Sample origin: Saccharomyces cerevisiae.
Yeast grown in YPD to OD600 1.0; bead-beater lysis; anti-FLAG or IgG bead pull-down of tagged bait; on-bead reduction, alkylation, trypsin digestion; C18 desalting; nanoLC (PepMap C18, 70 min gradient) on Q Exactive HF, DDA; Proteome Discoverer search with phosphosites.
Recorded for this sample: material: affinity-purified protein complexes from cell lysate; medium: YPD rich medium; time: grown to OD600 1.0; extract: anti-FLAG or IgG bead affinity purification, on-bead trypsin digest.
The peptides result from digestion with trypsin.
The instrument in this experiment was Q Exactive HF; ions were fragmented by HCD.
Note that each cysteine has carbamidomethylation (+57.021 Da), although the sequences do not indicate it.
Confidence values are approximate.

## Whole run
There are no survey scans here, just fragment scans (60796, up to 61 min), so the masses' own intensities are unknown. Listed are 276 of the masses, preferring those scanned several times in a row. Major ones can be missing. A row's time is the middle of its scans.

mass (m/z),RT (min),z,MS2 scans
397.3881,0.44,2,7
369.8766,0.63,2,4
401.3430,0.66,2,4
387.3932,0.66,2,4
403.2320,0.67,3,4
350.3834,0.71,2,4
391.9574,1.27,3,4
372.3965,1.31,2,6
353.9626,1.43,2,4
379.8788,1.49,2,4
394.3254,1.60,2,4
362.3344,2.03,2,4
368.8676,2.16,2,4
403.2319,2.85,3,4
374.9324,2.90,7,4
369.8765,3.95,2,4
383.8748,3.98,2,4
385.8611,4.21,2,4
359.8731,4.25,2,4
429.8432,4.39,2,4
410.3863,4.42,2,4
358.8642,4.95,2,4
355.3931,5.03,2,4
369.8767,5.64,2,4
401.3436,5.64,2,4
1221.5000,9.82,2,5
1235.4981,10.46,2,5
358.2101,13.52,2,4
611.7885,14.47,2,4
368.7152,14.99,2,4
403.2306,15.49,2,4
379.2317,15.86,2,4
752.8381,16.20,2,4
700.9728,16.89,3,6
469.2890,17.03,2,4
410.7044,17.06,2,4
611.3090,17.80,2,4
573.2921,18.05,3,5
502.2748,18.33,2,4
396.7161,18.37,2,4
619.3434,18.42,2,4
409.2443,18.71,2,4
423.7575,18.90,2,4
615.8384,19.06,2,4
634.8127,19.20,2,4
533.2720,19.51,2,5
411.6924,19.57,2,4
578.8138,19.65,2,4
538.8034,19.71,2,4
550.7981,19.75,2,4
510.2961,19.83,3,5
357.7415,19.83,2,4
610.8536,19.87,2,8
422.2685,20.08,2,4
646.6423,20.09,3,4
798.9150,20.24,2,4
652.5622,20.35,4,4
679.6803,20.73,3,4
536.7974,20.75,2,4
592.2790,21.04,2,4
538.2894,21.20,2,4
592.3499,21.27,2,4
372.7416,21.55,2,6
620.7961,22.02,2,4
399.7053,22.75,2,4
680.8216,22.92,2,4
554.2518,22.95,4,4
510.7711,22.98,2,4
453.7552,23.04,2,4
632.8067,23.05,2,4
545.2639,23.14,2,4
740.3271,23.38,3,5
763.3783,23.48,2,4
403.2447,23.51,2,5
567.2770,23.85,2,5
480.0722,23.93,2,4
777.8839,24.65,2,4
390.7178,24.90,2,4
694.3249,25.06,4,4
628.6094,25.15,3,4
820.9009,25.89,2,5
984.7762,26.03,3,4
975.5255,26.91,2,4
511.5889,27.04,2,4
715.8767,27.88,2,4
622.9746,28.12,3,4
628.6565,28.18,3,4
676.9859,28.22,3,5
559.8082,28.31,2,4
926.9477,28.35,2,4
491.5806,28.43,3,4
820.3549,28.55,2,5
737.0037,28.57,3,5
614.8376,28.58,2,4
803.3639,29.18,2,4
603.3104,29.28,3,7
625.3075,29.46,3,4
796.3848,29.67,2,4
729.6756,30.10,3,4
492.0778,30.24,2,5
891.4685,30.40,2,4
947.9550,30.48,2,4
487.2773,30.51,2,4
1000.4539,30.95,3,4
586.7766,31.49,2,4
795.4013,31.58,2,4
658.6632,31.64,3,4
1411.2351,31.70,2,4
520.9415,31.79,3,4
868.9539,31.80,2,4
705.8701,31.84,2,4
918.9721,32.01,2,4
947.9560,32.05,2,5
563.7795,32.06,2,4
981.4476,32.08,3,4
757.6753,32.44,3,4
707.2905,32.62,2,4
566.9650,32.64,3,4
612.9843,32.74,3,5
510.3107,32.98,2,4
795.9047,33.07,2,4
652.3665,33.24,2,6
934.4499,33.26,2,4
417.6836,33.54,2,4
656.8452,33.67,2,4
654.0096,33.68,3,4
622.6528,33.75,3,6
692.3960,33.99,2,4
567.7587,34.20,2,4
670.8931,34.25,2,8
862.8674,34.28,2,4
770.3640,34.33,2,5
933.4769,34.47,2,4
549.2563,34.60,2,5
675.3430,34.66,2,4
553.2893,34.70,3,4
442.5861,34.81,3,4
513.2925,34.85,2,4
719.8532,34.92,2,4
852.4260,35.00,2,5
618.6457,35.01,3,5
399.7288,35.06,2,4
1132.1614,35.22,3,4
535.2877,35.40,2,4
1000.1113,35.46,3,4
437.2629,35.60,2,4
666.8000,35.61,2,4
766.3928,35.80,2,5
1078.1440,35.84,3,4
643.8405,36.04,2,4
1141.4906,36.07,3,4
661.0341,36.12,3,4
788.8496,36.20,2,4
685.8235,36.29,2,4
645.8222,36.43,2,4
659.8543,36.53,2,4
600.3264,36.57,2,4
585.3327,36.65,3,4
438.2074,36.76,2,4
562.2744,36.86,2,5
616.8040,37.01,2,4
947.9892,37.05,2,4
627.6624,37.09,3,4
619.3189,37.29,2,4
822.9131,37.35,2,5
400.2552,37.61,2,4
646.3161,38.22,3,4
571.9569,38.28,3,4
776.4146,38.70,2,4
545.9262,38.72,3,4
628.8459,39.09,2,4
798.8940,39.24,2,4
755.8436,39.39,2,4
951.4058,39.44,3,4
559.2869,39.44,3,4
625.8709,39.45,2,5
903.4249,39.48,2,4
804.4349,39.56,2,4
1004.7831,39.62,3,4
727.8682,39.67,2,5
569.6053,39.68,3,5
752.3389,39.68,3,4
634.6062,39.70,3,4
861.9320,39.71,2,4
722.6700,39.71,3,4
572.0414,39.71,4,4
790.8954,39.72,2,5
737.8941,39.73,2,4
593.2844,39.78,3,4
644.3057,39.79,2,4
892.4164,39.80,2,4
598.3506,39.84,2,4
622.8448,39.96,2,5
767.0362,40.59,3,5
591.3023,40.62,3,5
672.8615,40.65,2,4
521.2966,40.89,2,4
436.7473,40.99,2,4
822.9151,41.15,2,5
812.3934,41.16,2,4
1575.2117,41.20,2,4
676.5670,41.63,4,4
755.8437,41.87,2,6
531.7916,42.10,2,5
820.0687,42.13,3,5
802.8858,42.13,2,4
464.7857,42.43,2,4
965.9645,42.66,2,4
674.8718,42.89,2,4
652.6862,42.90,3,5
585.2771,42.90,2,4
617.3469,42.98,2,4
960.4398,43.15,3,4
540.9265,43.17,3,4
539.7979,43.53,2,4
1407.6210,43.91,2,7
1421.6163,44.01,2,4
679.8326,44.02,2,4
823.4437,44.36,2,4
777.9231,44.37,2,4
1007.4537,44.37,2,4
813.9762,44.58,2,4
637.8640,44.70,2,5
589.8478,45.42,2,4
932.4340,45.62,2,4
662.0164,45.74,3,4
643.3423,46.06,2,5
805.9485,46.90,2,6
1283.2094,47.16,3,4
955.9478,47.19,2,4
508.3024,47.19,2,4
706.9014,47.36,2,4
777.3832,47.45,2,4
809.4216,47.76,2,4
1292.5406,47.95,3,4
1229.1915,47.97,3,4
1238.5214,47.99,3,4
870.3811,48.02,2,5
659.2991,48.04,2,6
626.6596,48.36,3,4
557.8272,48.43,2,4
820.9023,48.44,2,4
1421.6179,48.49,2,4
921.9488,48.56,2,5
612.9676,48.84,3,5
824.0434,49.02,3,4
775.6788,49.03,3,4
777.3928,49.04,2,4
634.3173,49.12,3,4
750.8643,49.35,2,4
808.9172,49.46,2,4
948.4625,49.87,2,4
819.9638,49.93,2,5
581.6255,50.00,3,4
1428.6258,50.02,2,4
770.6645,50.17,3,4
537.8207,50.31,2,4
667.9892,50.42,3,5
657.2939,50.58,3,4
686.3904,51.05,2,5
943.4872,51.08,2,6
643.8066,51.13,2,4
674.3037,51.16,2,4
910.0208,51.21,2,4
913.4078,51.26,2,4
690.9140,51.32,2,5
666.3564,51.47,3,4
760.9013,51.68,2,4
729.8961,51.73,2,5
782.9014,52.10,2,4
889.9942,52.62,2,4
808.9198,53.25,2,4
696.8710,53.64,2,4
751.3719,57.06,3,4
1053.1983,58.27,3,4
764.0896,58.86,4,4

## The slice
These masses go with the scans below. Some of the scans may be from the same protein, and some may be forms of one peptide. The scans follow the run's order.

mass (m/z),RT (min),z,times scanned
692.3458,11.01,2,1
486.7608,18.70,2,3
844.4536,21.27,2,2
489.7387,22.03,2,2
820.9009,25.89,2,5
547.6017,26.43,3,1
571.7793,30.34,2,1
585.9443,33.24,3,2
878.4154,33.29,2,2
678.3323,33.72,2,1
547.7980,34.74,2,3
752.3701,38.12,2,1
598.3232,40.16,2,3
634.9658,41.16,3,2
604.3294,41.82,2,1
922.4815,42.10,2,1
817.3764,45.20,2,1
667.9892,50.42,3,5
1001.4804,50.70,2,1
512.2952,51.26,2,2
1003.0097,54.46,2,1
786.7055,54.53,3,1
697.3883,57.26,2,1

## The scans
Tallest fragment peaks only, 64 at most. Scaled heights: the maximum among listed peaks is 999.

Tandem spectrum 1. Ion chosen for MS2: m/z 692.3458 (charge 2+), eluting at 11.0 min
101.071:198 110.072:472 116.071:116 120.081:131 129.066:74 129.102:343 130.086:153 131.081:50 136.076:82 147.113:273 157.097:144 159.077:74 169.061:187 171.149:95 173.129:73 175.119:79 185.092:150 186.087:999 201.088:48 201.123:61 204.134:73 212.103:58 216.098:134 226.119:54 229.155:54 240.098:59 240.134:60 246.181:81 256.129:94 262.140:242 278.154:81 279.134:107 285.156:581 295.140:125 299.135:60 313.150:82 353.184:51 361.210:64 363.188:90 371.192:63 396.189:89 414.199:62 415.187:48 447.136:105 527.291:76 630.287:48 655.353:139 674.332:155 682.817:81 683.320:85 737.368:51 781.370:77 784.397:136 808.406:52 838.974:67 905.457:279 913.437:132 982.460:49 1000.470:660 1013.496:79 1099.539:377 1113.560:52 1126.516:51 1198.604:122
Candidates, best first:
* GQVVSEEQRPGTP (0.99)
From: Elongation factor 2 (EFT1, P32324)
Peak identities:
m/z 116.071: y1
m/z 371.192: y4
m/z 527.291: y5
m/z 655.353: y6
m/z 784.397: y7
m/z 913.437: y8
m/z 1000.470: y9
m/z 1099.539: y10
m/z 1198.604: y11
m/z 186.087: b2
m/z 285.156: b3
m/z 1013.496: b9
m/z 256.129: y3-H2O
m/z 353.184: y4-H2O
m/z 982.460: y9-H2O
m/z 169.061: b2-NH3
m/z 131.081: internal GT-CO
m/z 159.077: internal GT
m/z 101.071: Q immonium

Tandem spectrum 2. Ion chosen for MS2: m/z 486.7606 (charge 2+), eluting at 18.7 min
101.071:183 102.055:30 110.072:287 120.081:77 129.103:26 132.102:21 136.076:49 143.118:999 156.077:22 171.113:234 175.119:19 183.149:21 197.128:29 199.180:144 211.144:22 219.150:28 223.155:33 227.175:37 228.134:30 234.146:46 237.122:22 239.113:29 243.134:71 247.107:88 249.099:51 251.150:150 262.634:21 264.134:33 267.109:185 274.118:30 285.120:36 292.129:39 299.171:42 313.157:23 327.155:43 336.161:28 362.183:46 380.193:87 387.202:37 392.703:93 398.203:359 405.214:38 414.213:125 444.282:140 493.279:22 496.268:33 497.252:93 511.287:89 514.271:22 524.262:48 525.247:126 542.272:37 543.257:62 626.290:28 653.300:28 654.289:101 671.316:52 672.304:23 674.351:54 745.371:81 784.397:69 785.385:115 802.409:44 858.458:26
Candidates, best first:
* AVQYLHEI (0.99)
From: Elongation factor 2 (EFT1, P32324)
Peak identities:
m/z 132.102: y1
m/z 398.203: y3
m/z 511.287: y4
m/z 674.351: y5
m/z 802.409: y6
m/z 171.113: b2
m/z 299.171: b3
m/z 243.134: y2-H2O
m/z 380.193: y3-H2O
m/z 493.279: y4-H2O
m/z 784.397: y6-H2O
m/z 785.385: y6-NH3
m/z 392.703: y6-H2O++
m/z 143.118: a2
m/z 223.155: internal LH-CO
m/z 228.134: internal VQ
m/z 239.113: internal HE-CO
m/z 249.099: internal HE-H2O
m/z 251.150: internal LH
m/z 264.134: internal QY-CO
m/z 267.109: internal HE
m/z 292.129: internal QY
m/z 405.214: internal QYL
m/z 414.213: internal YLH
m/z 542.272: internal QYLH
m/z 543.257: internal YLHE
m/z 101.071: Q immonium
m/z 102.055: E immonium
m/z 110.072: H immonium
m/z 136.076: Y immonium

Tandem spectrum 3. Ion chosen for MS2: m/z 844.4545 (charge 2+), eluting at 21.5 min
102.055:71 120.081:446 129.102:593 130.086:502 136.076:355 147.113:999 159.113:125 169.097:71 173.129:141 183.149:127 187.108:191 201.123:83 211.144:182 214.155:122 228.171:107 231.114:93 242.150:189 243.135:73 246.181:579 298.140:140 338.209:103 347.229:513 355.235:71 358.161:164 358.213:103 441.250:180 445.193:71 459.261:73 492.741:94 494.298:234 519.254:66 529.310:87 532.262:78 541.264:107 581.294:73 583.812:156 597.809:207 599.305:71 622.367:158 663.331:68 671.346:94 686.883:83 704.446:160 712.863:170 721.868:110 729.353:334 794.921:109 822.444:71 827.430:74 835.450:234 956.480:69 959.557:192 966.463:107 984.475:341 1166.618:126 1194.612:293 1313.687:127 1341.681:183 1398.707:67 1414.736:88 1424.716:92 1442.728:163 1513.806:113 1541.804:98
Candidates, best first:
* VSEEQRPGTPLFTVK (0.99)
From: Elongation factor 2 (EFT1, P32324)
Peak identities:
m/z 147.113: y1
m/z 246.181: y2
m/z 347.229: y3
m/z 494.298: y4
m/z 959.557: y9
m/z 622.367: y11++
m/z 686.883: y12++
m/z 794.921: y14++
m/z 187.108: b2
m/z 445.193: b4
m/z 729.353: b6
m/z 984.475: b9
m/z 492.741: b9++
m/z 541.264: b10++
m/z 1194.612: b11
m/z 597.809: b11++
m/z 1341.681: b12
m/z 671.346: b12++
m/z 1442.728: b13
m/z 721.868: b13++
m/z 1541.804: b14
m/z 129.102: y1-H2O
m/z 130.086: y1-NH3
m/z 228.171: y2-H2O
m/z 169.097: b2-H2O
m/z 298.140: b3-H2O
m/z 966.463: b9-H2O
m/z 532.262: b10-H2O++
m/z 1424.716: b13-H2O
m/z 712.863: b13-H2O++
m/z 159.113: a2
m/z 956.480: a9
m/z 1166.618: a11
m/z 1313.687: a12
m/z 1414.736: a13
m/z 1513.806: a14
m/z 835.450: parent-H2O++
m/z 173.129: internal TV-CO
m/z 183.149: internal PL-CO
m/z 201.123: internal TV
m/z 211.144: internal PL
m/z 358.213: internal PLF
m/z 459.261: internal TPLF
m/z 102.055: E immonium
m/z 120.081: F immonium

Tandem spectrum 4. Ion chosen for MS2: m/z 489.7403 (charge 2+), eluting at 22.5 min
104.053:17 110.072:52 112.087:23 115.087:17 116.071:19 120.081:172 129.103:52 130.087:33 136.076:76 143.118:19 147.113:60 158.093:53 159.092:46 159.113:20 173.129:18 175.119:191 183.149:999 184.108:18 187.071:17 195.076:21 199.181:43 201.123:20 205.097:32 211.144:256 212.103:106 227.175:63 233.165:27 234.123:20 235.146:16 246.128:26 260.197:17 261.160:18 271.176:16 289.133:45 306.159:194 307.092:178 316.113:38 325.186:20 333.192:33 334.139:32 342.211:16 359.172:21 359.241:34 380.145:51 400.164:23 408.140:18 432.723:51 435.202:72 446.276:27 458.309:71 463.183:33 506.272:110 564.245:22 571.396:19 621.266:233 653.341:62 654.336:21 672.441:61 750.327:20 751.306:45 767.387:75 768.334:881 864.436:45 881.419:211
Candidates, best first:
* PIFGEEMR (0.99)
From: Elongation factor 2 (EFT1, P32324)
Peak identities:
m/z 175.119: y1
m/z 306.159: y2
m/z 435.202: y3
m/z 564.245: y4
m/z 621.266: y5
m/z 768.334: y6
m/z 881.419: y7
m/z 211.144: b2
m/z 158.093: y1-NH3
m/z 289.133: y2-NH3
m/z 750.327: y6-H2O
m/z 751.306: y6-NH3
m/z 183.149: a2
m/z 187.071: internal GE
m/z 205.097: internal FG
m/z 233.165: internal IF-CO
m/z 261.160: internal IF
m/z 316.113: internal GEE
m/z 334.139: internal FGE
m/z 463.183: internal FGEE
m/z 104.053: M immonium
m/z 112.087: R-NH3 immonium
m/z 120.081: F immonium

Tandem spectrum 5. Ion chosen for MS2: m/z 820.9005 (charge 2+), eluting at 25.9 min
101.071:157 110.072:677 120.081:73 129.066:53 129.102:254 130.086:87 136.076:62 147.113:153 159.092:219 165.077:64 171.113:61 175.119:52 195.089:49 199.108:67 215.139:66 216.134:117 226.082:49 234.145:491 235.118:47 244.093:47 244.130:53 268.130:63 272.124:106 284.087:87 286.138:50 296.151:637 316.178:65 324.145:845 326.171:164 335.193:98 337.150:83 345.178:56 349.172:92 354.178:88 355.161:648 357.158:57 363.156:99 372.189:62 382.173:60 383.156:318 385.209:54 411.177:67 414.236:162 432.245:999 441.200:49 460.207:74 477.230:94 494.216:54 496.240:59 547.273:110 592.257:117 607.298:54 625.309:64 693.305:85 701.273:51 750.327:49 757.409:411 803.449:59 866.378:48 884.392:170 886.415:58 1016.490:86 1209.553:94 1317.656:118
Candidates, best first:
* HWSTLGSDPLDPTSK (0.99)
From: Elongation factor 2 (EFT1, P32324)
Peak identities:
m/z 147.113: y1
m/z 234.145: y2
m/z 335.193: y3
m/z 432.245: y4
m/z 547.273: y5
m/z 757.409: y7
m/z 1016.490: y10
m/z 1317.656: y13
m/z 324.145: b2
m/z 411.177: b3
m/z 625.309: b5
m/z 884.392: b8
m/z 1209.553: b11
m/z 129.102: y1-H2O
m/z 130.086: y1-NH3
m/z 216.134: y2-H2O
m/z 414.236: y4-H2O
m/z 494.216: b4-H2O
m/z 607.298: b5-H2O
m/z 866.378: b8-H2O
m/z 296.151: a2
m/z 171.113: internal LG
m/z 199.108: internal PT
m/z 215.139: internal TL
m/z 268.130: internal PTS-H2O
m/z 286.138: internal PTS
m/z 326.171: internal DPL
m/z 441.200: internal DPLD
m/z 110.072: H immonium
m/z 159.092: W immonium

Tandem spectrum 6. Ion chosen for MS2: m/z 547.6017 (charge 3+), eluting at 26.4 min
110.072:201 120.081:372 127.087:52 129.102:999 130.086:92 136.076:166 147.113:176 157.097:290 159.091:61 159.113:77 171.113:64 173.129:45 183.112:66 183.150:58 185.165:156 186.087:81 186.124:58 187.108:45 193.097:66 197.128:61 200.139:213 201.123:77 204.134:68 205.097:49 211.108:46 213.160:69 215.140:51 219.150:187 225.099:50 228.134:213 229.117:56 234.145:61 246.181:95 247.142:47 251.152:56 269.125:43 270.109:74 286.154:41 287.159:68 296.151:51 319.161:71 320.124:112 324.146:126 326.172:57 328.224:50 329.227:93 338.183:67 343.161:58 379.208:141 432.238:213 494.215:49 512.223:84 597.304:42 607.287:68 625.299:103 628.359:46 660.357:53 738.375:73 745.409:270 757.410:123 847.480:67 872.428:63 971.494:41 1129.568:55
The same neutral mass as scan 5, in a different charge state. The peaks in common include that scan's b2, b5, y1, y2, y4 and y7.
Candidates, best first:
* HWSTLGSDPLDPTSK (0.99)
From: Elongation factor 2 (EFT1, P32324)
Peak identities:
m/z 147.113: y1
m/z 234.145: y2
m/z 432.238: y4
m/z 660.357: y6
m/z 757.410: y7
m/z 379.208: y7++
m/z 872.428: y8
m/z 1129.568: y11
m/z 324.146: b2
m/z 512.223: b4
m/z 625.299: b5
m/z 129.102: y1-H2O
m/z 130.086: y1-NH3
m/z 494.215: b4-H2O
m/z 296.151: a2
m/z 326.172: internal DPL
m/z 110.072: H immonium
m/z 159.091: W immonium

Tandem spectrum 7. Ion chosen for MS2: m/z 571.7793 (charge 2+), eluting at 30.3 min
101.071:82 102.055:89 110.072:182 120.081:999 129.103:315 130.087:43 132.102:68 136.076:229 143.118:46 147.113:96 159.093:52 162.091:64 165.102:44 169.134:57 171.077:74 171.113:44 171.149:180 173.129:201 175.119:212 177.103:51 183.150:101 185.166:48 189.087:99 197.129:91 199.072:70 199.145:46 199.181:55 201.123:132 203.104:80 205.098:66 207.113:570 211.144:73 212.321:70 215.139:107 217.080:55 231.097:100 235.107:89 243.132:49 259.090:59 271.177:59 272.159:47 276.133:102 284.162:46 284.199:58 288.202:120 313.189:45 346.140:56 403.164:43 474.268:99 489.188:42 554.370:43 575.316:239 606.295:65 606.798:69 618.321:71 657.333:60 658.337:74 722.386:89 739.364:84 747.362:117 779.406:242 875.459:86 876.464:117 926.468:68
Candidates, best first:
* ESFGFTGELR (0.99)
From: Elongation factor 2 (EFT1, P32324)
Peak identities:
m/z 175.119: y1
m/z 288.202: y2
m/z 474.268: y4
m/z 575.316: y5
m/z 722.386: y6
m/z 779.406: y7
m/z 926.468: y8
m/z 217.080: b2
m/z 271.177: y2-NH3
m/z 199.072: b2-H2O
m/z 346.140: b3-H2O
m/z 403.164: b4-H2O
m/z 102.055: a1
m/z 189.087: a2
m/z 120.081: F immonium

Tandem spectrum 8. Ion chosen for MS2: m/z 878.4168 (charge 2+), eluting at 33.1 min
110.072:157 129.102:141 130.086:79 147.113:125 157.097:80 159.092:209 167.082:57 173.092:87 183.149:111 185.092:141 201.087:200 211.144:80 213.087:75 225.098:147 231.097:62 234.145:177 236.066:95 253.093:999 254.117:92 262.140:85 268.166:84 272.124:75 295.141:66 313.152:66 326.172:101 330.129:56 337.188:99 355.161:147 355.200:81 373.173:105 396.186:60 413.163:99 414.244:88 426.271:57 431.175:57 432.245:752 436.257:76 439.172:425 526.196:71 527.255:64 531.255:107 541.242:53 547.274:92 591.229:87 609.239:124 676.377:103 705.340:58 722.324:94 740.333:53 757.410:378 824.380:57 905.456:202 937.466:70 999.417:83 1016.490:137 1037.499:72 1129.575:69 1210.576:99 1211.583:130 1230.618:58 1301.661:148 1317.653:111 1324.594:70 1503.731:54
Against scan 5, the neutral mass is about 115.03 Da heavier. Recurring here: scan 5's y1, y2, y4, y5, y7, y10 and y13. Shifted by that mass: that scan's b2 to 439.172 (b3 here), b5 to 740.333 (b6 here), b8 to 999.417 (b9 here).
Candidates, best first:
* DHWSTLGSDPLDPTSK (0.99)
From: Elongation factor 2 (EFT1, P32324)
Peak identities:
m/z 147.113: y1
m/z 234.145: y2
m/z 432.245: y4
m/z 547.274: y5
m/z 757.410: y7
m/z 1016.490: y10
m/z 1129.575: y11
m/z 1230.618: y12
m/z 1317.653: y13
m/z 1503.731: y14
m/z 253.093: b2
m/z 439.172: b3
m/z 740.333: b6
m/z 999.417: b9
m/z 129.102: y1-H2O
m/z 130.086: y1-NH3
m/z 609.239: b5-H2O
m/z 722.324: b6-H2O
m/z 225.098: a2
m/z 183.149: internal PL-CO
m/z 185.092: internal DP-CO
m/z 211.144: internal PL
m/z 213.087: internal DP
m/z 326.172: internal DPL
m/z 373.173: internal LGSD
m/z 110.072: H immonium
m/z 159.092: W immonium

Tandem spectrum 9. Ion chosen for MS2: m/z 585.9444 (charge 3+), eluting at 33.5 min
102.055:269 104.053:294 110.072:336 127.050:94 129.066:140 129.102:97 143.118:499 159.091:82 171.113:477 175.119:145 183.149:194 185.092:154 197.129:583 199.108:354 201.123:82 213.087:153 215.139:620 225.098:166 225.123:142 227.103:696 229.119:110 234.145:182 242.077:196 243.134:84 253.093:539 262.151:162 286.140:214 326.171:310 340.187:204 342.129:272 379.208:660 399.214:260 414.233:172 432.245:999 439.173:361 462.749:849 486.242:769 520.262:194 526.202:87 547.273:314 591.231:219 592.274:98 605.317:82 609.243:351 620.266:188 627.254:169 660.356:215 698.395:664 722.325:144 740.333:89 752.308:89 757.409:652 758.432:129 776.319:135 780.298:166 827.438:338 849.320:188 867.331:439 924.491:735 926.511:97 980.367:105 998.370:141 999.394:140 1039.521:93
Same neutral mass as scan 8, at another charge and at about the same time. Recurring here: scan 8's b2, b3, b6, y2, y4, y5 and y7.
Candidates, best first:
* DHWSTLGSDPLDPTSK (0.99)
From: Elongation factor 2 (EFT1, P32324)
Peak identities:
m/z 234.145: y2
m/z 432.245: y4
m/z 547.273: y5
m/z 660.356: y6
m/z 757.409: y7
m/z 379.208: y7++
m/z 253.093: b2
m/z 127.050: b2++
m/z 439.173: b3
m/z 526.202: b4
m/z 627.254: b5
m/z 740.333: b6
m/z 129.102: y1-H2O
m/z 414.233: y4-H2O
m/z 609.243: b5-H2O
m/z 722.325: b6-H2O
m/z 225.098: a2
m/z 286.140: internal PTS
m/z 326.171: internal DPL
m/z 110.072: H immonium

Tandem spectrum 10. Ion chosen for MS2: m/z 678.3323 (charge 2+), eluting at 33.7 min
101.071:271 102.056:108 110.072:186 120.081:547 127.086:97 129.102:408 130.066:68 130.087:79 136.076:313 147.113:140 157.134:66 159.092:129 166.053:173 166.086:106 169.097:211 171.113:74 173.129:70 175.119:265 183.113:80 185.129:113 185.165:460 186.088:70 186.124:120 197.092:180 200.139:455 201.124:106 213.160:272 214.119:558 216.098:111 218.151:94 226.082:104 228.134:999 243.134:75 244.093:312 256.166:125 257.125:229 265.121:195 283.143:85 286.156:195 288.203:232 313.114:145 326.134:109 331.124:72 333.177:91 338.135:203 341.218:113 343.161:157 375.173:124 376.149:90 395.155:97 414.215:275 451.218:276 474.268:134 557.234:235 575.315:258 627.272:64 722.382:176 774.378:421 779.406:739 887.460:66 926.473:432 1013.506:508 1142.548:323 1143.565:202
Compared with scan 7, this peptide measures about 213.11 Da heavier. Shared peaks include that scan's y1, y2, y4, y5, y6, y7 and y8.
Candidates, best first:
* VNESFGFTGELR (0.99)
From: Elongation factor 2 (EFT1, P32324)
Peak identities:
m/z 175.119: y1
m/z 288.203: y2
m/z 474.268: y4
m/z 575.315: y5
m/z 722.382: y6
m/z 779.406: y7
m/z 926.473: y8
m/z 1013.506: y9
m/z 1142.548: y10
m/z 214.119: b2
m/z 343.161: b3
m/z 197.092: b2-NH3
m/z 326.134: b3-NH3
m/z 186.124: a2
m/z 313.114: internal NES-H2O
m/z 331.124: internal NES
m/z 102.056: E immonium
m/z 120.081: F immonium

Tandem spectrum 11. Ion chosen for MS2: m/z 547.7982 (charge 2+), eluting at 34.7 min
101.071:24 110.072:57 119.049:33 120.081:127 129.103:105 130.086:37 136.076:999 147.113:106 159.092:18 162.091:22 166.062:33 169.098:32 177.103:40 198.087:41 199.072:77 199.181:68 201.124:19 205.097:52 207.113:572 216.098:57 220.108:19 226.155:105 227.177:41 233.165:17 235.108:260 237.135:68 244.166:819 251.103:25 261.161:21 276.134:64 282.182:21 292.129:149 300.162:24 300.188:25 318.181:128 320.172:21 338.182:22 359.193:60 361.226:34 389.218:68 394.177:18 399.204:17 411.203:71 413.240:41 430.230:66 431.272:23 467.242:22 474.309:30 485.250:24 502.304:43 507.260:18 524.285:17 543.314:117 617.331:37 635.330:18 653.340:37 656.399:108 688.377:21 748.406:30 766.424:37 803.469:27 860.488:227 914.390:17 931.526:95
Candidates, best first:
* YAGFLLADPK (0.99)
From: Elongation factor 2 (EFT1, P32324)
Peak identities:
m/z 147.113: y1
m/z 244.166: y2
m/z 359.193: y3
m/z 430.230: y4
m/z 543.314: y5
m/z 656.399: y6
m/z 803.469: y7
m/z 860.488: y8
m/z 931.526: y9
m/z 235.108: b2
m/z 292.129: b3
m/z 129.103: y1-H2O
m/z 130.086: y1-NH3
m/z 226.155: y2-H2O
m/z 207.113: a2
m/z 177.103: internal GF-CO
m/z 199.181: internal LL-CO
m/z 205.097: internal GF
m/z 227.177: internal LL
m/z 233.165: internal FL-CO
m/z 261.161: internal FL
m/z 276.134: internal AGF
m/z 318.181: internal GFL
m/z 389.218: internal AGFL
m/z 413.240: internal LLAD
m/z 120.081: F immonium
m/z 136.076: Y immonium

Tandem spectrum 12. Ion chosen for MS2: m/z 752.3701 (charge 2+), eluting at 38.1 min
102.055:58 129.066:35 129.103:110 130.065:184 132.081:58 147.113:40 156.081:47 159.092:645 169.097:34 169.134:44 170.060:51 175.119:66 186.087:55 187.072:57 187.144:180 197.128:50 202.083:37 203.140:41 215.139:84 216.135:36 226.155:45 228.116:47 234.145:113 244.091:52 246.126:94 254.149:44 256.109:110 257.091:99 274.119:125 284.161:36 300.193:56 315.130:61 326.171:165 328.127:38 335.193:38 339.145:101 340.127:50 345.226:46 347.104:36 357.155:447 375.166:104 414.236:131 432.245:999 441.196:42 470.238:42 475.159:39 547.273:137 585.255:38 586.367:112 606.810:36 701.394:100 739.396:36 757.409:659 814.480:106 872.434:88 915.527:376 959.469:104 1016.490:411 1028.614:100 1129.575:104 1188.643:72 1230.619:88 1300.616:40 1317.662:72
Relative to scan 6, the neutral mass is about 137.06 Da lighter. Shared peaks include that scan's y1, y2, y4, y7, y8 and y11. Moved by the same mass: scan 6's b4 to 375.166 (b3 here).
Candidates, best first:
* WSTLGSDPLDPTSK (0.99)
From: Elongation factor 2 (EFT1, P32324)
Peak identities:
m/z 147.113: y1
m/z 234.145: y2
m/z 335.193: y3
m/z 432.245: y4
m/z 547.273: y5
m/z 757.409: y7
m/z 872.434: y8
m/z 959.469: y9
m/z 1016.490: y10
m/z 1129.575: y11
m/z 1230.619: y12
m/z 1317.662: y13
m/z 274.119: b2
m/z 375.166: b3
m/z 129.103: y1-H2O
m/z 216.135: y2-H2O
m/z 414.236: y4-H2O
m/z 739.396: y7-H2O
m/z 606.810: y12-H2O++
m/z 1300.616: y13-NH3
m/z 256.109: b2-H2O
m/z 357.155: b3-H2O
m/z 470.238: b4-H2O
m/z 246.126: a2
m/z 187.144: internal TL-CO
m/z 197.128: internal TL-H2O
m/z 215.139: internal TL
m/z 326.171: internal DPL
m/z 441.196: internal DPLD
m/z 159.092: W immonium

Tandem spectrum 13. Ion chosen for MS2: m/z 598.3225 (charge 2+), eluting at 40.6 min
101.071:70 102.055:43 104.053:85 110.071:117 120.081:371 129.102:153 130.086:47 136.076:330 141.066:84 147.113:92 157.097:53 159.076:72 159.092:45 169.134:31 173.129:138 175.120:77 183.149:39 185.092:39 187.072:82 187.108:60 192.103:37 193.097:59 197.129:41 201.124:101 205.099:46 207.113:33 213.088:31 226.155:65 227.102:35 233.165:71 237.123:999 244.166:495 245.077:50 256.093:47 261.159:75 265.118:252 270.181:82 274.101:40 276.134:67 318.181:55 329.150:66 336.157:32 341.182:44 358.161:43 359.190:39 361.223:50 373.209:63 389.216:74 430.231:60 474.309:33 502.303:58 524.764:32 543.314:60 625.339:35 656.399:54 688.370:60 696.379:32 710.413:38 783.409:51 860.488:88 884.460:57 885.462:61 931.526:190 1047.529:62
Compared with scan 11, this peptide measures about 101.05 Da heavier. Shared peaks include that scan's y1, y2, y3, y4, y5, y6, y8 and y9. Shifted by that mass: scan 11's b2 to 336.157 (b3 here).
Candidates, best first:
* TYAGFLLADPK (0.99)
From: Elongation factor 2 (EFT1, P32324)
Peak identities:
m/z 147.113: y1
m/z 244.166: y2
m/z 359.190: y3
m/z 430.231: y4
m/z 543.314: y5
m/z 656.399: y6
m/z 860.488: y8
m/z 931.526: y9
m/z 265.118: b2
m/z 336.157: b3
m/z 129.102: y1-H2O
m/z 130.086: y1-NH3
m/z 226.155: y2-H2O
m/z 341.182: y3-H2O
m/z 237.123: a2
m/z 159.076: internal AD-CO
m/z 185.092: internal DP-CO
m/z 187.072: internal AD
m/z 205.099: internal GF
m/z 213.088: internal DP
m/z 233.165: internal FL-CO
m/z 261.159: internal FL
m/z 276.134: internal AGF
m/z 318.181: internal GFL
m/z 389.216: internal AGFL
m/z 120.081: F immonium
m/z 136.076: Y immonium

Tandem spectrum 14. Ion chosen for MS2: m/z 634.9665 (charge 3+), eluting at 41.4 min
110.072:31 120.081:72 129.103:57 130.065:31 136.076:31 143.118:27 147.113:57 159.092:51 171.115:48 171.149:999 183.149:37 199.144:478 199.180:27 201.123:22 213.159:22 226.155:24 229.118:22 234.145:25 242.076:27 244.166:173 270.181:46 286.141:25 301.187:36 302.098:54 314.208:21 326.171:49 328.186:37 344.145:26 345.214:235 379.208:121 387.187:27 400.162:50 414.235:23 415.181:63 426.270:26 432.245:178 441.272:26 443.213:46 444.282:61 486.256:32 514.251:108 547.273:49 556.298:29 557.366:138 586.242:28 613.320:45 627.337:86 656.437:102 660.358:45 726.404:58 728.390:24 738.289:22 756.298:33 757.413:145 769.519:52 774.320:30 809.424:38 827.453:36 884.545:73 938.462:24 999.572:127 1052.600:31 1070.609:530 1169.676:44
Relative to scan 8, the neutral mass is about 147.06 Da heavier. The peaks in common include scan 8's y1, y2, y4, y5 and y7. Shifted by that mass: scan 8's b2 to 400.162 (b3 here), b3 to 586.242 (b4 here).
Candidates, best first:
* FDHWSTLGSDPLDPTSK (0.99)
From: Elongation factor 2 (EFT1, P32324)
Peak identities:
m/z 147.113: y1
m/z 234.145: y2
m/z 432.245: y4
m/z 547.273: y5
m/z 660.358: y6
m/z 757.413: y7
m/z 379.208: y7++
m/z 400.162: b3
m/z 586.242: b4
m/z 774.320: b6
m/z 129.103: y1-H2O
m/z 414.235: y4-H2O
m/z 110.072: H immonium
m/z 120.081: F immonium

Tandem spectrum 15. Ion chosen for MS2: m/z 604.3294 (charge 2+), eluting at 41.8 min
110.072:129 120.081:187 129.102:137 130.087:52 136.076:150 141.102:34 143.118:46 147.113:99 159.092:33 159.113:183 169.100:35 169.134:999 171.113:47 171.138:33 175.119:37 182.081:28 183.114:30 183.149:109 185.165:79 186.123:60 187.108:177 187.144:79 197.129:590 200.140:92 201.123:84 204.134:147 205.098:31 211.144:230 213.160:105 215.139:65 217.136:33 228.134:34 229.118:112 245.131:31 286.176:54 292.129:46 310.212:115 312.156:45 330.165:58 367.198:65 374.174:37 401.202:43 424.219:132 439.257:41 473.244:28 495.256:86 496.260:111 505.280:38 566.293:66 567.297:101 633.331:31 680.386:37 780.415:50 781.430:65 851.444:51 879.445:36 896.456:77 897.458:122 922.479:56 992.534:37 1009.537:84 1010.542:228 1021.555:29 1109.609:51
Candidates, best first:
* SVVAAFQWATK (0.95)
From: Elongation factor 2 (EFT1, P32324)
Peak identities:
m/z 147.113: y1
m/z 505.280: y4
m/z 633.331: y5
m/z 780.415: y6
m/z 851.444: y7
m/z 922.479: y8
m/z 1021.555: y9
m/z 187.108: b2
m/z 286.176: b3
m/z 129.102: y1-H2O
m/z 130.087: y1-NH3
m/z 169.100: b2-H2O
m/z 159.113: a2
m/z 120.081: F immonium
m/z 159.092: W immonium

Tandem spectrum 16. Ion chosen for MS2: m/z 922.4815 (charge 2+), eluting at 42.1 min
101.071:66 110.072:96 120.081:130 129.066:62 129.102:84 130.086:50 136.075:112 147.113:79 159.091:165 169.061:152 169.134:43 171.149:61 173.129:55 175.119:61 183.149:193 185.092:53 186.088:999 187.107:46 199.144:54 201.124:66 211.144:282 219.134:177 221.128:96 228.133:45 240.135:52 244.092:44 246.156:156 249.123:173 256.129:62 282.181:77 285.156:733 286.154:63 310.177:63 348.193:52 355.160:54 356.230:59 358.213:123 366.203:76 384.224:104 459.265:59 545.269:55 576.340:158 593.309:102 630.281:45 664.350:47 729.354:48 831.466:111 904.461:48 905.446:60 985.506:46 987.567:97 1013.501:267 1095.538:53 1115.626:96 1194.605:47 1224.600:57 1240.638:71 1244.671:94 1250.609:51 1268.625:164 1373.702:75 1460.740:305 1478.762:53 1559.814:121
Compared with scan 1, this peptide measures about 460.27 Da heavier. The peaks in common include scan 1's b2, b3 and b9. Moved by the same mass: that scan's y1 to 576.340 (y5 here), y4 to 831.466 (y8 here), y5 to 987.567 (y9 here), y6 to 1115.626 (y10 here), y7 to 1244.671 (y11 here).
Candidates, best first:
* GQVVSEEQRPGTPLFTV (0.99)
From: Elongation factor 2 (EFT1, P32324)
Peak identities:
m/z 219.134: y2
m/z 366.203: y3
m/z 576.340: y5
m/z 831.466: y8
m/z 987.567: y9
m/z 1115.626: y10
m/z 1244.671: y11
m/z 1373.702: y12
m/z 1460.740: y13
m/z 1559.814: y14
m/z 186.088: b2
m/z 285.156: b3
m/z 384.224: b4
m/z 1013.501: b9
m/z 1268.625: b12
m/z 1478.762: b14
m/z 201.124: y2-H2O
m/z 348.193: y3-H2O
m/z 169.061: b2-NH3
m/z 1250.609: b12-H2O
m/z 356.230: a4
m/z 985.506: a9
m/z 1240.638: a12
m/z 171.149: internal VV-CO
m/z 183.149: internal PL-CO
m/z 187.107: internal VS
m/z 199.144: internal VV
m/z 211.144: internal PL
m/z 221.128: internal FT-CO
m/z 228.133: internal QV
m/z 249.123: internal FT
m/z 256.129: internal PGT
m/z 358.213: internal PLF
m/z 101.071: Q immonium
m/z 120.081: F immonium

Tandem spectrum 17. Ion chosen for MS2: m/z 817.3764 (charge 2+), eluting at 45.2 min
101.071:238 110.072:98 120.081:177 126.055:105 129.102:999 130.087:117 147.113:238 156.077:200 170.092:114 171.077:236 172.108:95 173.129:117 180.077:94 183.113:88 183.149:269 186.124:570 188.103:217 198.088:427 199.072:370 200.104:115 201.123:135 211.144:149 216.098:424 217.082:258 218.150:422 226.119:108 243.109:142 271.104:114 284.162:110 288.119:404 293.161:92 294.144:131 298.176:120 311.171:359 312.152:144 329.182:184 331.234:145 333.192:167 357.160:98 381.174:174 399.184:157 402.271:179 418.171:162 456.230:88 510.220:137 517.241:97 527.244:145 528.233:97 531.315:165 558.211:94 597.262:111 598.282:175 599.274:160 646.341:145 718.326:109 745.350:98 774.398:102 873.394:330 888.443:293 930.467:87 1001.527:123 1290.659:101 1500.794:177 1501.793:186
Candidates, best first:
* QATGGQAFPQMVFDH (0.65)
* none of these (0.35)
From: Elongation factor 2 (EFT1, P32324), if the peptide is right
Peak identities:
m/z 156.077: y1
m/z 271.104: y2
m/z 418.171: y3
m/z 517.241: y4
m/z 873.394: y7
m/z 200.104: b2
m/z 597.262: b7-NH3
m/z 101.071: a1
m/z 172.108: a2
m/z 110.072: H immonium
m/z 120.081: F immonium

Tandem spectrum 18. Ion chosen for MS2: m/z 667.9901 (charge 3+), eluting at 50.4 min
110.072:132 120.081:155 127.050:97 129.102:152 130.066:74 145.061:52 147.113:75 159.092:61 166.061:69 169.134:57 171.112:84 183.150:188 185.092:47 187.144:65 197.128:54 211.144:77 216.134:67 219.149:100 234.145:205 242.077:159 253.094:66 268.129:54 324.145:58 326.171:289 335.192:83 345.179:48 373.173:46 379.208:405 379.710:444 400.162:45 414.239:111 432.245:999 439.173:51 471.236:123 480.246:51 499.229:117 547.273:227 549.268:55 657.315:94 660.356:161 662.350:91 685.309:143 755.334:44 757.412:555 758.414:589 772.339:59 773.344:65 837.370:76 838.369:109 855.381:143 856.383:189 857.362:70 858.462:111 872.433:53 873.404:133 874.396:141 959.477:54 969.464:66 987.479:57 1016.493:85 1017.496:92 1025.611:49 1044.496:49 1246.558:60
Relative to scan 14, the neutral mass is about 99.07 Da heavier. Shared peaks include that scan's y1, y2, y4, y5, y6, y7 and y7++. Shifted by that mass: that scan's b3 to 499.229 (b4 here), b4 to 685.309 (b5 here).
Candidates, best first:
* VFDHWSTLGSDPLDPTSK (0.99)
From: Elongation factor 2 (EFT1, P32324)
Peak identities:
m/z 147.113: y1
m/z 234.145: y2
m/z 335.192: y3
m/z 432.245: y4
m/z 547.273: y5
m/z 660.356: y6
m/z 757.412: y7
m/z 379.208: y7++
m/z 872.433: y8
m/z 959.477: y9
m/z 1016.493: y10
m/z 499.229: b4
m/z 685.309: b5
m/z 772.339: b6
m/z 129.102: y1-H2O
m/z 216.134: y2-H2O
m/z 159.092: y3-H2O++
m/z 414.239: y4-H2O
m/z 471.236: y9-H2O++
m/z 855.381: b7-H2O
m/z 219.149: a2
m/z 657.315: a5
m/z 127.050: internal GS-H2O
m/z 145.061: internal GS
m/z 171.112: internal LG
m/z 183.150: internal PL-CO
m/z 211.144: internal PL
m/z 253.094: internal DH
m/z 324.145: internal HW
m/z 326.171: internal DPL
m/z 373.173: internal LGSD
m/z 400.162: internal FDH
m/z 439.173: internal DHW
m/z 110.072: H immonium
m/z 120.081: F immonium
m/z 1017.496: y10 M+1

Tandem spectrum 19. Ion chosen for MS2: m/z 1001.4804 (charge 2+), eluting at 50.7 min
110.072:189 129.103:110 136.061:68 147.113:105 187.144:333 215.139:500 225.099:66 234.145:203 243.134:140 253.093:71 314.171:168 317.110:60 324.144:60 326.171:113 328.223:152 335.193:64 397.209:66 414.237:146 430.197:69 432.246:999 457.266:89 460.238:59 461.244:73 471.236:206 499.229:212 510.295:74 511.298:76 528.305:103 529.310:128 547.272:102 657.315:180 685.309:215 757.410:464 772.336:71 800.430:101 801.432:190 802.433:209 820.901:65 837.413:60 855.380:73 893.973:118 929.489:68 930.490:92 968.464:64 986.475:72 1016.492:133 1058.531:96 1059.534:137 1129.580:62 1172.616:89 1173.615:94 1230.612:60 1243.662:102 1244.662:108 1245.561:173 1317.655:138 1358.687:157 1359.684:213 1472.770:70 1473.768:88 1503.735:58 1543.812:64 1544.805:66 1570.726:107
The same neutral mass as scan 18, in a different charge state and at about the same time. Shared peaks include scan 18's b6, y1, y2, y3, y4, y5, y7 and y10.
Candidates, best first:
* VFDHWSTLGSDPLDPTSK (0.99)
From: Elongation factor 2 (EFT1, P32324)
Peak identities:
m/z 147.113: y1
m/z 234.145: y2
m/z 335.193: y3
m/z 432.246: y4
m/z 547.272: y5
m/z 757.410: y7
m/z 1016.492: y10
m/z 1129.580: y11
m/z 1230.612: y12
m/z 1317.655: y13
m/z 1503.735: y14
m/z 820.901: y15++
m/z 499.229: b4
m/z 685.309: b5
m/z 772.336: b6
m/z 986.475: b8
m/z 1245.561: b11
m/z 1570.726: b14
m/z 129.103: y1-H2O
m/z 414.237: y4-H2O
m/z 471.236: y9-H2O++
m/z 855.380: b7-H2O
m/z 968.464: b8-H2O
m/z 657.315: a5
m/z 187.144: internal TL-CO
m/z 215.139: internal TL
m/z 225.099: internal DH-CO
m/z 253.093: internal DH
m/z 324.144: internal HW
m/z 326.171: internal DPL
m/z 110.072: H immonium

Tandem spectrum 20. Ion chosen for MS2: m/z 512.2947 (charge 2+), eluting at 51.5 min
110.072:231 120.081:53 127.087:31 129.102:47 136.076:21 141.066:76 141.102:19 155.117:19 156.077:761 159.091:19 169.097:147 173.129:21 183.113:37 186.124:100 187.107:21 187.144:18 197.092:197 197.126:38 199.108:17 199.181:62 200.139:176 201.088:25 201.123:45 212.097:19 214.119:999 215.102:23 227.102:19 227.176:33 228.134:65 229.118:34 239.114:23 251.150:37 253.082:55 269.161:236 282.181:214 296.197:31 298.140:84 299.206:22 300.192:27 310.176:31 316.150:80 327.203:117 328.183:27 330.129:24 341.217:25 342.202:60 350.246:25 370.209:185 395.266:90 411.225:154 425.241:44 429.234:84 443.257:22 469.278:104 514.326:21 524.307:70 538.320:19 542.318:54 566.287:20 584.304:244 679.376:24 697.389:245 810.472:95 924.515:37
Candidates, best first:
* VNILDVTLH (0.99)
From: Elongation factor 2 (EFT1, P32324)
Peak identities:
m/z 156.077: y1
m/z 269.161: y2
m/z 370.209: y3
m/z 469.278: y4
m/z 584.304: y5
m/z 697.389: y6
m/z 810.472: y7
m/z 924.515: y8
m/z 214.119: b2
m/z 327.203: b3
m/z 251.150: y2-H2O
m/z 679.376: y6-H2O
m/z 197.092: b2-NH3
m/z 310.176: b3-NH3
m/z 186.124: a2
m/z 299.206: a3
m/z 173.129: internal VT-CO
m/z 183.113: internal VT-H2O
m/z 187.107: internal DV-CO
m/z 199.181: internal IL-CO
m/z 200.139: internal NI-CO
m/z 201.123: internal VT
m/z 215.102: internal DV
m/z 227.176: internal IL
m/z 228.134: internal NI
m/z 229.118: internal LD
m/z 298.140: internal DVT-H2O
m/z 316.150: internal DVT
m/z 341.217: internal NIL
m/z 342.202: internal ILD
m/z 429.234: internal LDVT
m/z 110.072: H immonium

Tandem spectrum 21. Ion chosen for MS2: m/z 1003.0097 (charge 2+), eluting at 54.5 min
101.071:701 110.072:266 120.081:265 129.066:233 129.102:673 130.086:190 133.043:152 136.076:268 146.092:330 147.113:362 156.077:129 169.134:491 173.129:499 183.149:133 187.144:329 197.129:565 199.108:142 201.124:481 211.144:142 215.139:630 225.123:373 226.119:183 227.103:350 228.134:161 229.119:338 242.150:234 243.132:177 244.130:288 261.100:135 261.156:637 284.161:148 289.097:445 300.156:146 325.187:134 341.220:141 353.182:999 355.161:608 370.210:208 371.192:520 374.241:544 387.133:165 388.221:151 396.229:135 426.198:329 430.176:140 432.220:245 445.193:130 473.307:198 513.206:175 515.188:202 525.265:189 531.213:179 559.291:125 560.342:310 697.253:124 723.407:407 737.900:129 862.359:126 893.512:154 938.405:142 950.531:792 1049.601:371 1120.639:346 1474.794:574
Candidates, best first:
* EIQCPEQAVGGIYSVLNK (0.99)
From: Elongation factor 2 (EFT1, P32324)
Peak identities:
m/z 147.113: y1
m/z 261.156: y2
m/z 374.241: y3
m/z 473.307: y4
m/z 560.342: y5
m/z 723.407: y6
m/z 893.512: y8
m/z 950.531: y9
m/z 1049.601: y10
m/z 1120.639: y11
m/z 1474.794: y14
m/z 737.900: y14++
m/z 243.132: b2
m/z 371.192: b3
m/z 129.102: y1-H2O
m/z 130.086: y1-NH3
m/z 244.130: y2-NH3
m/z 225.123: b2-H2O
m/z 353.182: b3-H2O
m/z 938.405: b8-H2O
m/z 215.139: a2
m/z 199.108: internal PE-CO
m/z 227.103: internal PE
m/z 228.134: internal LN
m/z 242.150: internal IQ
m/z 261.100: internal QC-CO
m/z 289.097: internal QC
m/z 355.161: internal PEQ
m/z 387.133: internal CPE
m/z 426.198: internal PEQA
m/z 525.265: internal PEQAV
m/z 101.071: Q immonium
m/z 133.043: C(cam) immonium
m/z 136.076: Y immonium

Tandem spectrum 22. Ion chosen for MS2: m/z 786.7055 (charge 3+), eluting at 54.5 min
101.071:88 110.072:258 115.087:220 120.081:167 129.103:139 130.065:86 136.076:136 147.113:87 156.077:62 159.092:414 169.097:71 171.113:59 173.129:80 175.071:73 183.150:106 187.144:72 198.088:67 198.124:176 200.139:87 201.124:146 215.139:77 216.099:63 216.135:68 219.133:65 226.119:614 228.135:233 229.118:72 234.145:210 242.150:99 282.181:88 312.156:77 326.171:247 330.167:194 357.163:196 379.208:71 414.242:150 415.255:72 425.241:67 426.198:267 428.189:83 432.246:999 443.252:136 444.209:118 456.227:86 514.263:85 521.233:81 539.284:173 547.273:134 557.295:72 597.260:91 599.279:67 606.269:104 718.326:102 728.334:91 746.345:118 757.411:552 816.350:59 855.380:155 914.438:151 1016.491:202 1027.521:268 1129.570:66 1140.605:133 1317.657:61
Relative to scan 18, this peptide measures about 356.15 Da heavier. Shared peaks include scan 18's y1, y2, y4, y5, y7, y7++ and y10. Moved by the same mass: scan 18's b4 to 855.380 (b7 here).
Candidates, best first:
* PQMVFDHWSTLGSDPLDPTSK (0.99)
From: Elongation factor 2 (EFT1, P32324)
Peak identities:
m/z 147.113: y1
m/z 234.145: y2
m/z 432.246: y4
m/z 547.273: y5
m/z 757.411: y7
m/z 379.208: y7++
m/z 1016.491: y10
m/z 1129.570: y11
m/z 1317.657: y13
m/z 226.119: b2
m/z 357.163: b3
m/z 456.227: b4
m/z 718.326: b6
m/z 855.380: b7
m/z 521.233: b8++
m/z 129.103: y1-H2O
m/z 216.135: y2-H2O
m/z 159.092: y3-H2O++
m/z 606.269: b10-H2O++
m/z 198.124: a2
m/z 171.113: internal LG
m/z 187.144: internal TL-CO
m/z 201.124: internal LD-CO
m/z 215.139: internal TL
m/z 229.118: internal LD
m/z 326.171: internal DPL
m/z 101.071: Q immonium
m/z 110.072: H immonium
m/z 120.081: F immonium

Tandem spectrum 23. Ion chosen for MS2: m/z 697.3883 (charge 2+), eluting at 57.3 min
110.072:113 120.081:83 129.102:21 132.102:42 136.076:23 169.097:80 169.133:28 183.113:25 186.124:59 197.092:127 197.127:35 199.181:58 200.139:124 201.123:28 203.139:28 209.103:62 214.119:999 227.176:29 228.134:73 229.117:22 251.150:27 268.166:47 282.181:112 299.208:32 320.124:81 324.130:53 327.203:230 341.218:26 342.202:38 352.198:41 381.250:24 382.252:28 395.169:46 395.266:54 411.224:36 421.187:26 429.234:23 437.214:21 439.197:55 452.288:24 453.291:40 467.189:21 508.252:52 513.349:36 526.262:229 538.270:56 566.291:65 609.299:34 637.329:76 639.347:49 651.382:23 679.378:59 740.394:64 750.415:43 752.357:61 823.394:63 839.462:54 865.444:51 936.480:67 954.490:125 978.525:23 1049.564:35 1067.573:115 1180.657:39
Against scan 20, the neutral mass is about 370.19 Da heavier. Recurring here: scan 20's b2 and b3. Shifted by that mass: that scan's y1 to 526.262 (y5 here), y2 to 639.347 (y6 here), y3 to 740.394 (y7 here), y4 to 839.462 (y8 here), y5 to 954.490 (y9 here).
Candidates, best first:
* VNILDVTLHADAI (0.99)
From: Elongation factor 2 (EFT1, P32324)
Peak identities:
m/z 132.102: y1
m/z 203.139: y2
m/z 526.262: y5
m/z 639.347: y6
m/z 740.394: y7
m/z 839.462: y8
m/z 954.490: y9
m/z 1067.573: y10
m/z 1180.657: y11
m/z 214.119: b2
m/z 327.203: b3
m/z 508.252: y5-H2O
m/z 936.480: y9-H2O
m/z 1049.564: y10-H2O
m/z 197.092: b2-NH3
m/z 186.124: a2
m/z 299.208: a3
m/z 183.113: internal VT-H2O
m/z 199.181: internal IL-CO
m/z 200.139: internal NI-CO
m/z 201.123: internal VT
m/z 209.103: internal HA
m/z 227.176: internal IL
m/z 228.134: internal NI
m/z 229.117: internal LD
m/z 251.150: internal LH
m/z 324.130: internal HAD
m/z 341.218: internal NIL
m/z 342.202: internal ILD
m/z 352.198: internal TLH
m/z 395.169: internal HADA
m/z 429.234: internal LDVT
m/z 437.214: internal LHAD
m/z 110.072: H immonium

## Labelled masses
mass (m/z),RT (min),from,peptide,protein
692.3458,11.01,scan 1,GQVVSEEQRPGTP,EFT1
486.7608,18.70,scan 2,AVQYLHEI,EFT1
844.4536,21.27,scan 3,VSEEQRPGTPLFTVK,EFT1
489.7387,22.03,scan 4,PIFGEEMR,EFT1
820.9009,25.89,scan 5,HWSTLGSDPLDPTSK,EFT1
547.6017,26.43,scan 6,HWSTLGSDPLDPTSK,EFT1
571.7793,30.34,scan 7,ESFGFTGELR,EFT1
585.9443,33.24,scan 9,DHWSTLGSDPLDPTSK,EFT1
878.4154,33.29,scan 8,DHWSTLGSDPLDPTSK,EFT1
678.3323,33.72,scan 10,VNESFGFTGELR,EFT1
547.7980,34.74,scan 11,YAGFLLADPK,EFT1
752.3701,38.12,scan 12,WSTLGSDPLDPTSK,EFT1
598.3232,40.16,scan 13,TYAGFLLADPK,EFT1
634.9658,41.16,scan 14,FDHWSTLGSDPLDPTSK,EFT1
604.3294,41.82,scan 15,SVVAAFQWATK,EFT1
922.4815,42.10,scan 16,GQVVSEEQRPGTPLFTV,EFT1
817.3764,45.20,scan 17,QATGGQAFPQMVFDH (uncertain),"EFT1, if the peptide is right"
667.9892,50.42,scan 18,VFDHWSTLGSDPLDPTSK,EFT1
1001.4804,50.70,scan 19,VFDHWSTLGSDPLDPTSK,EFT1
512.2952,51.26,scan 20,VNILDVTLH,EFT1
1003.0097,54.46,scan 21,EIQCPEQAVGGIYSVLNK,EFT1
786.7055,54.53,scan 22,PQMVFDHWSTLGSDPLDPTSK,EFT1
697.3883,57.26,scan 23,VNILDVTLHADAI,EFT1

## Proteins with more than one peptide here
- Scans 1, 2, 3, 4, 5, 6, 7, 8, 9, 10, 11, 12, 13, 14, 15, 16, 18, 19, 20, 21, 22 and 23: 19 peptides of Elongation factor 2 (EFT1, P32324). These scans cover residues 652-659, 662-672, 675-682, 686-698, 713-723, 732-749, 752-769, 774-785 and 794-814 of its 842 residues. Scan 17 may belong here too.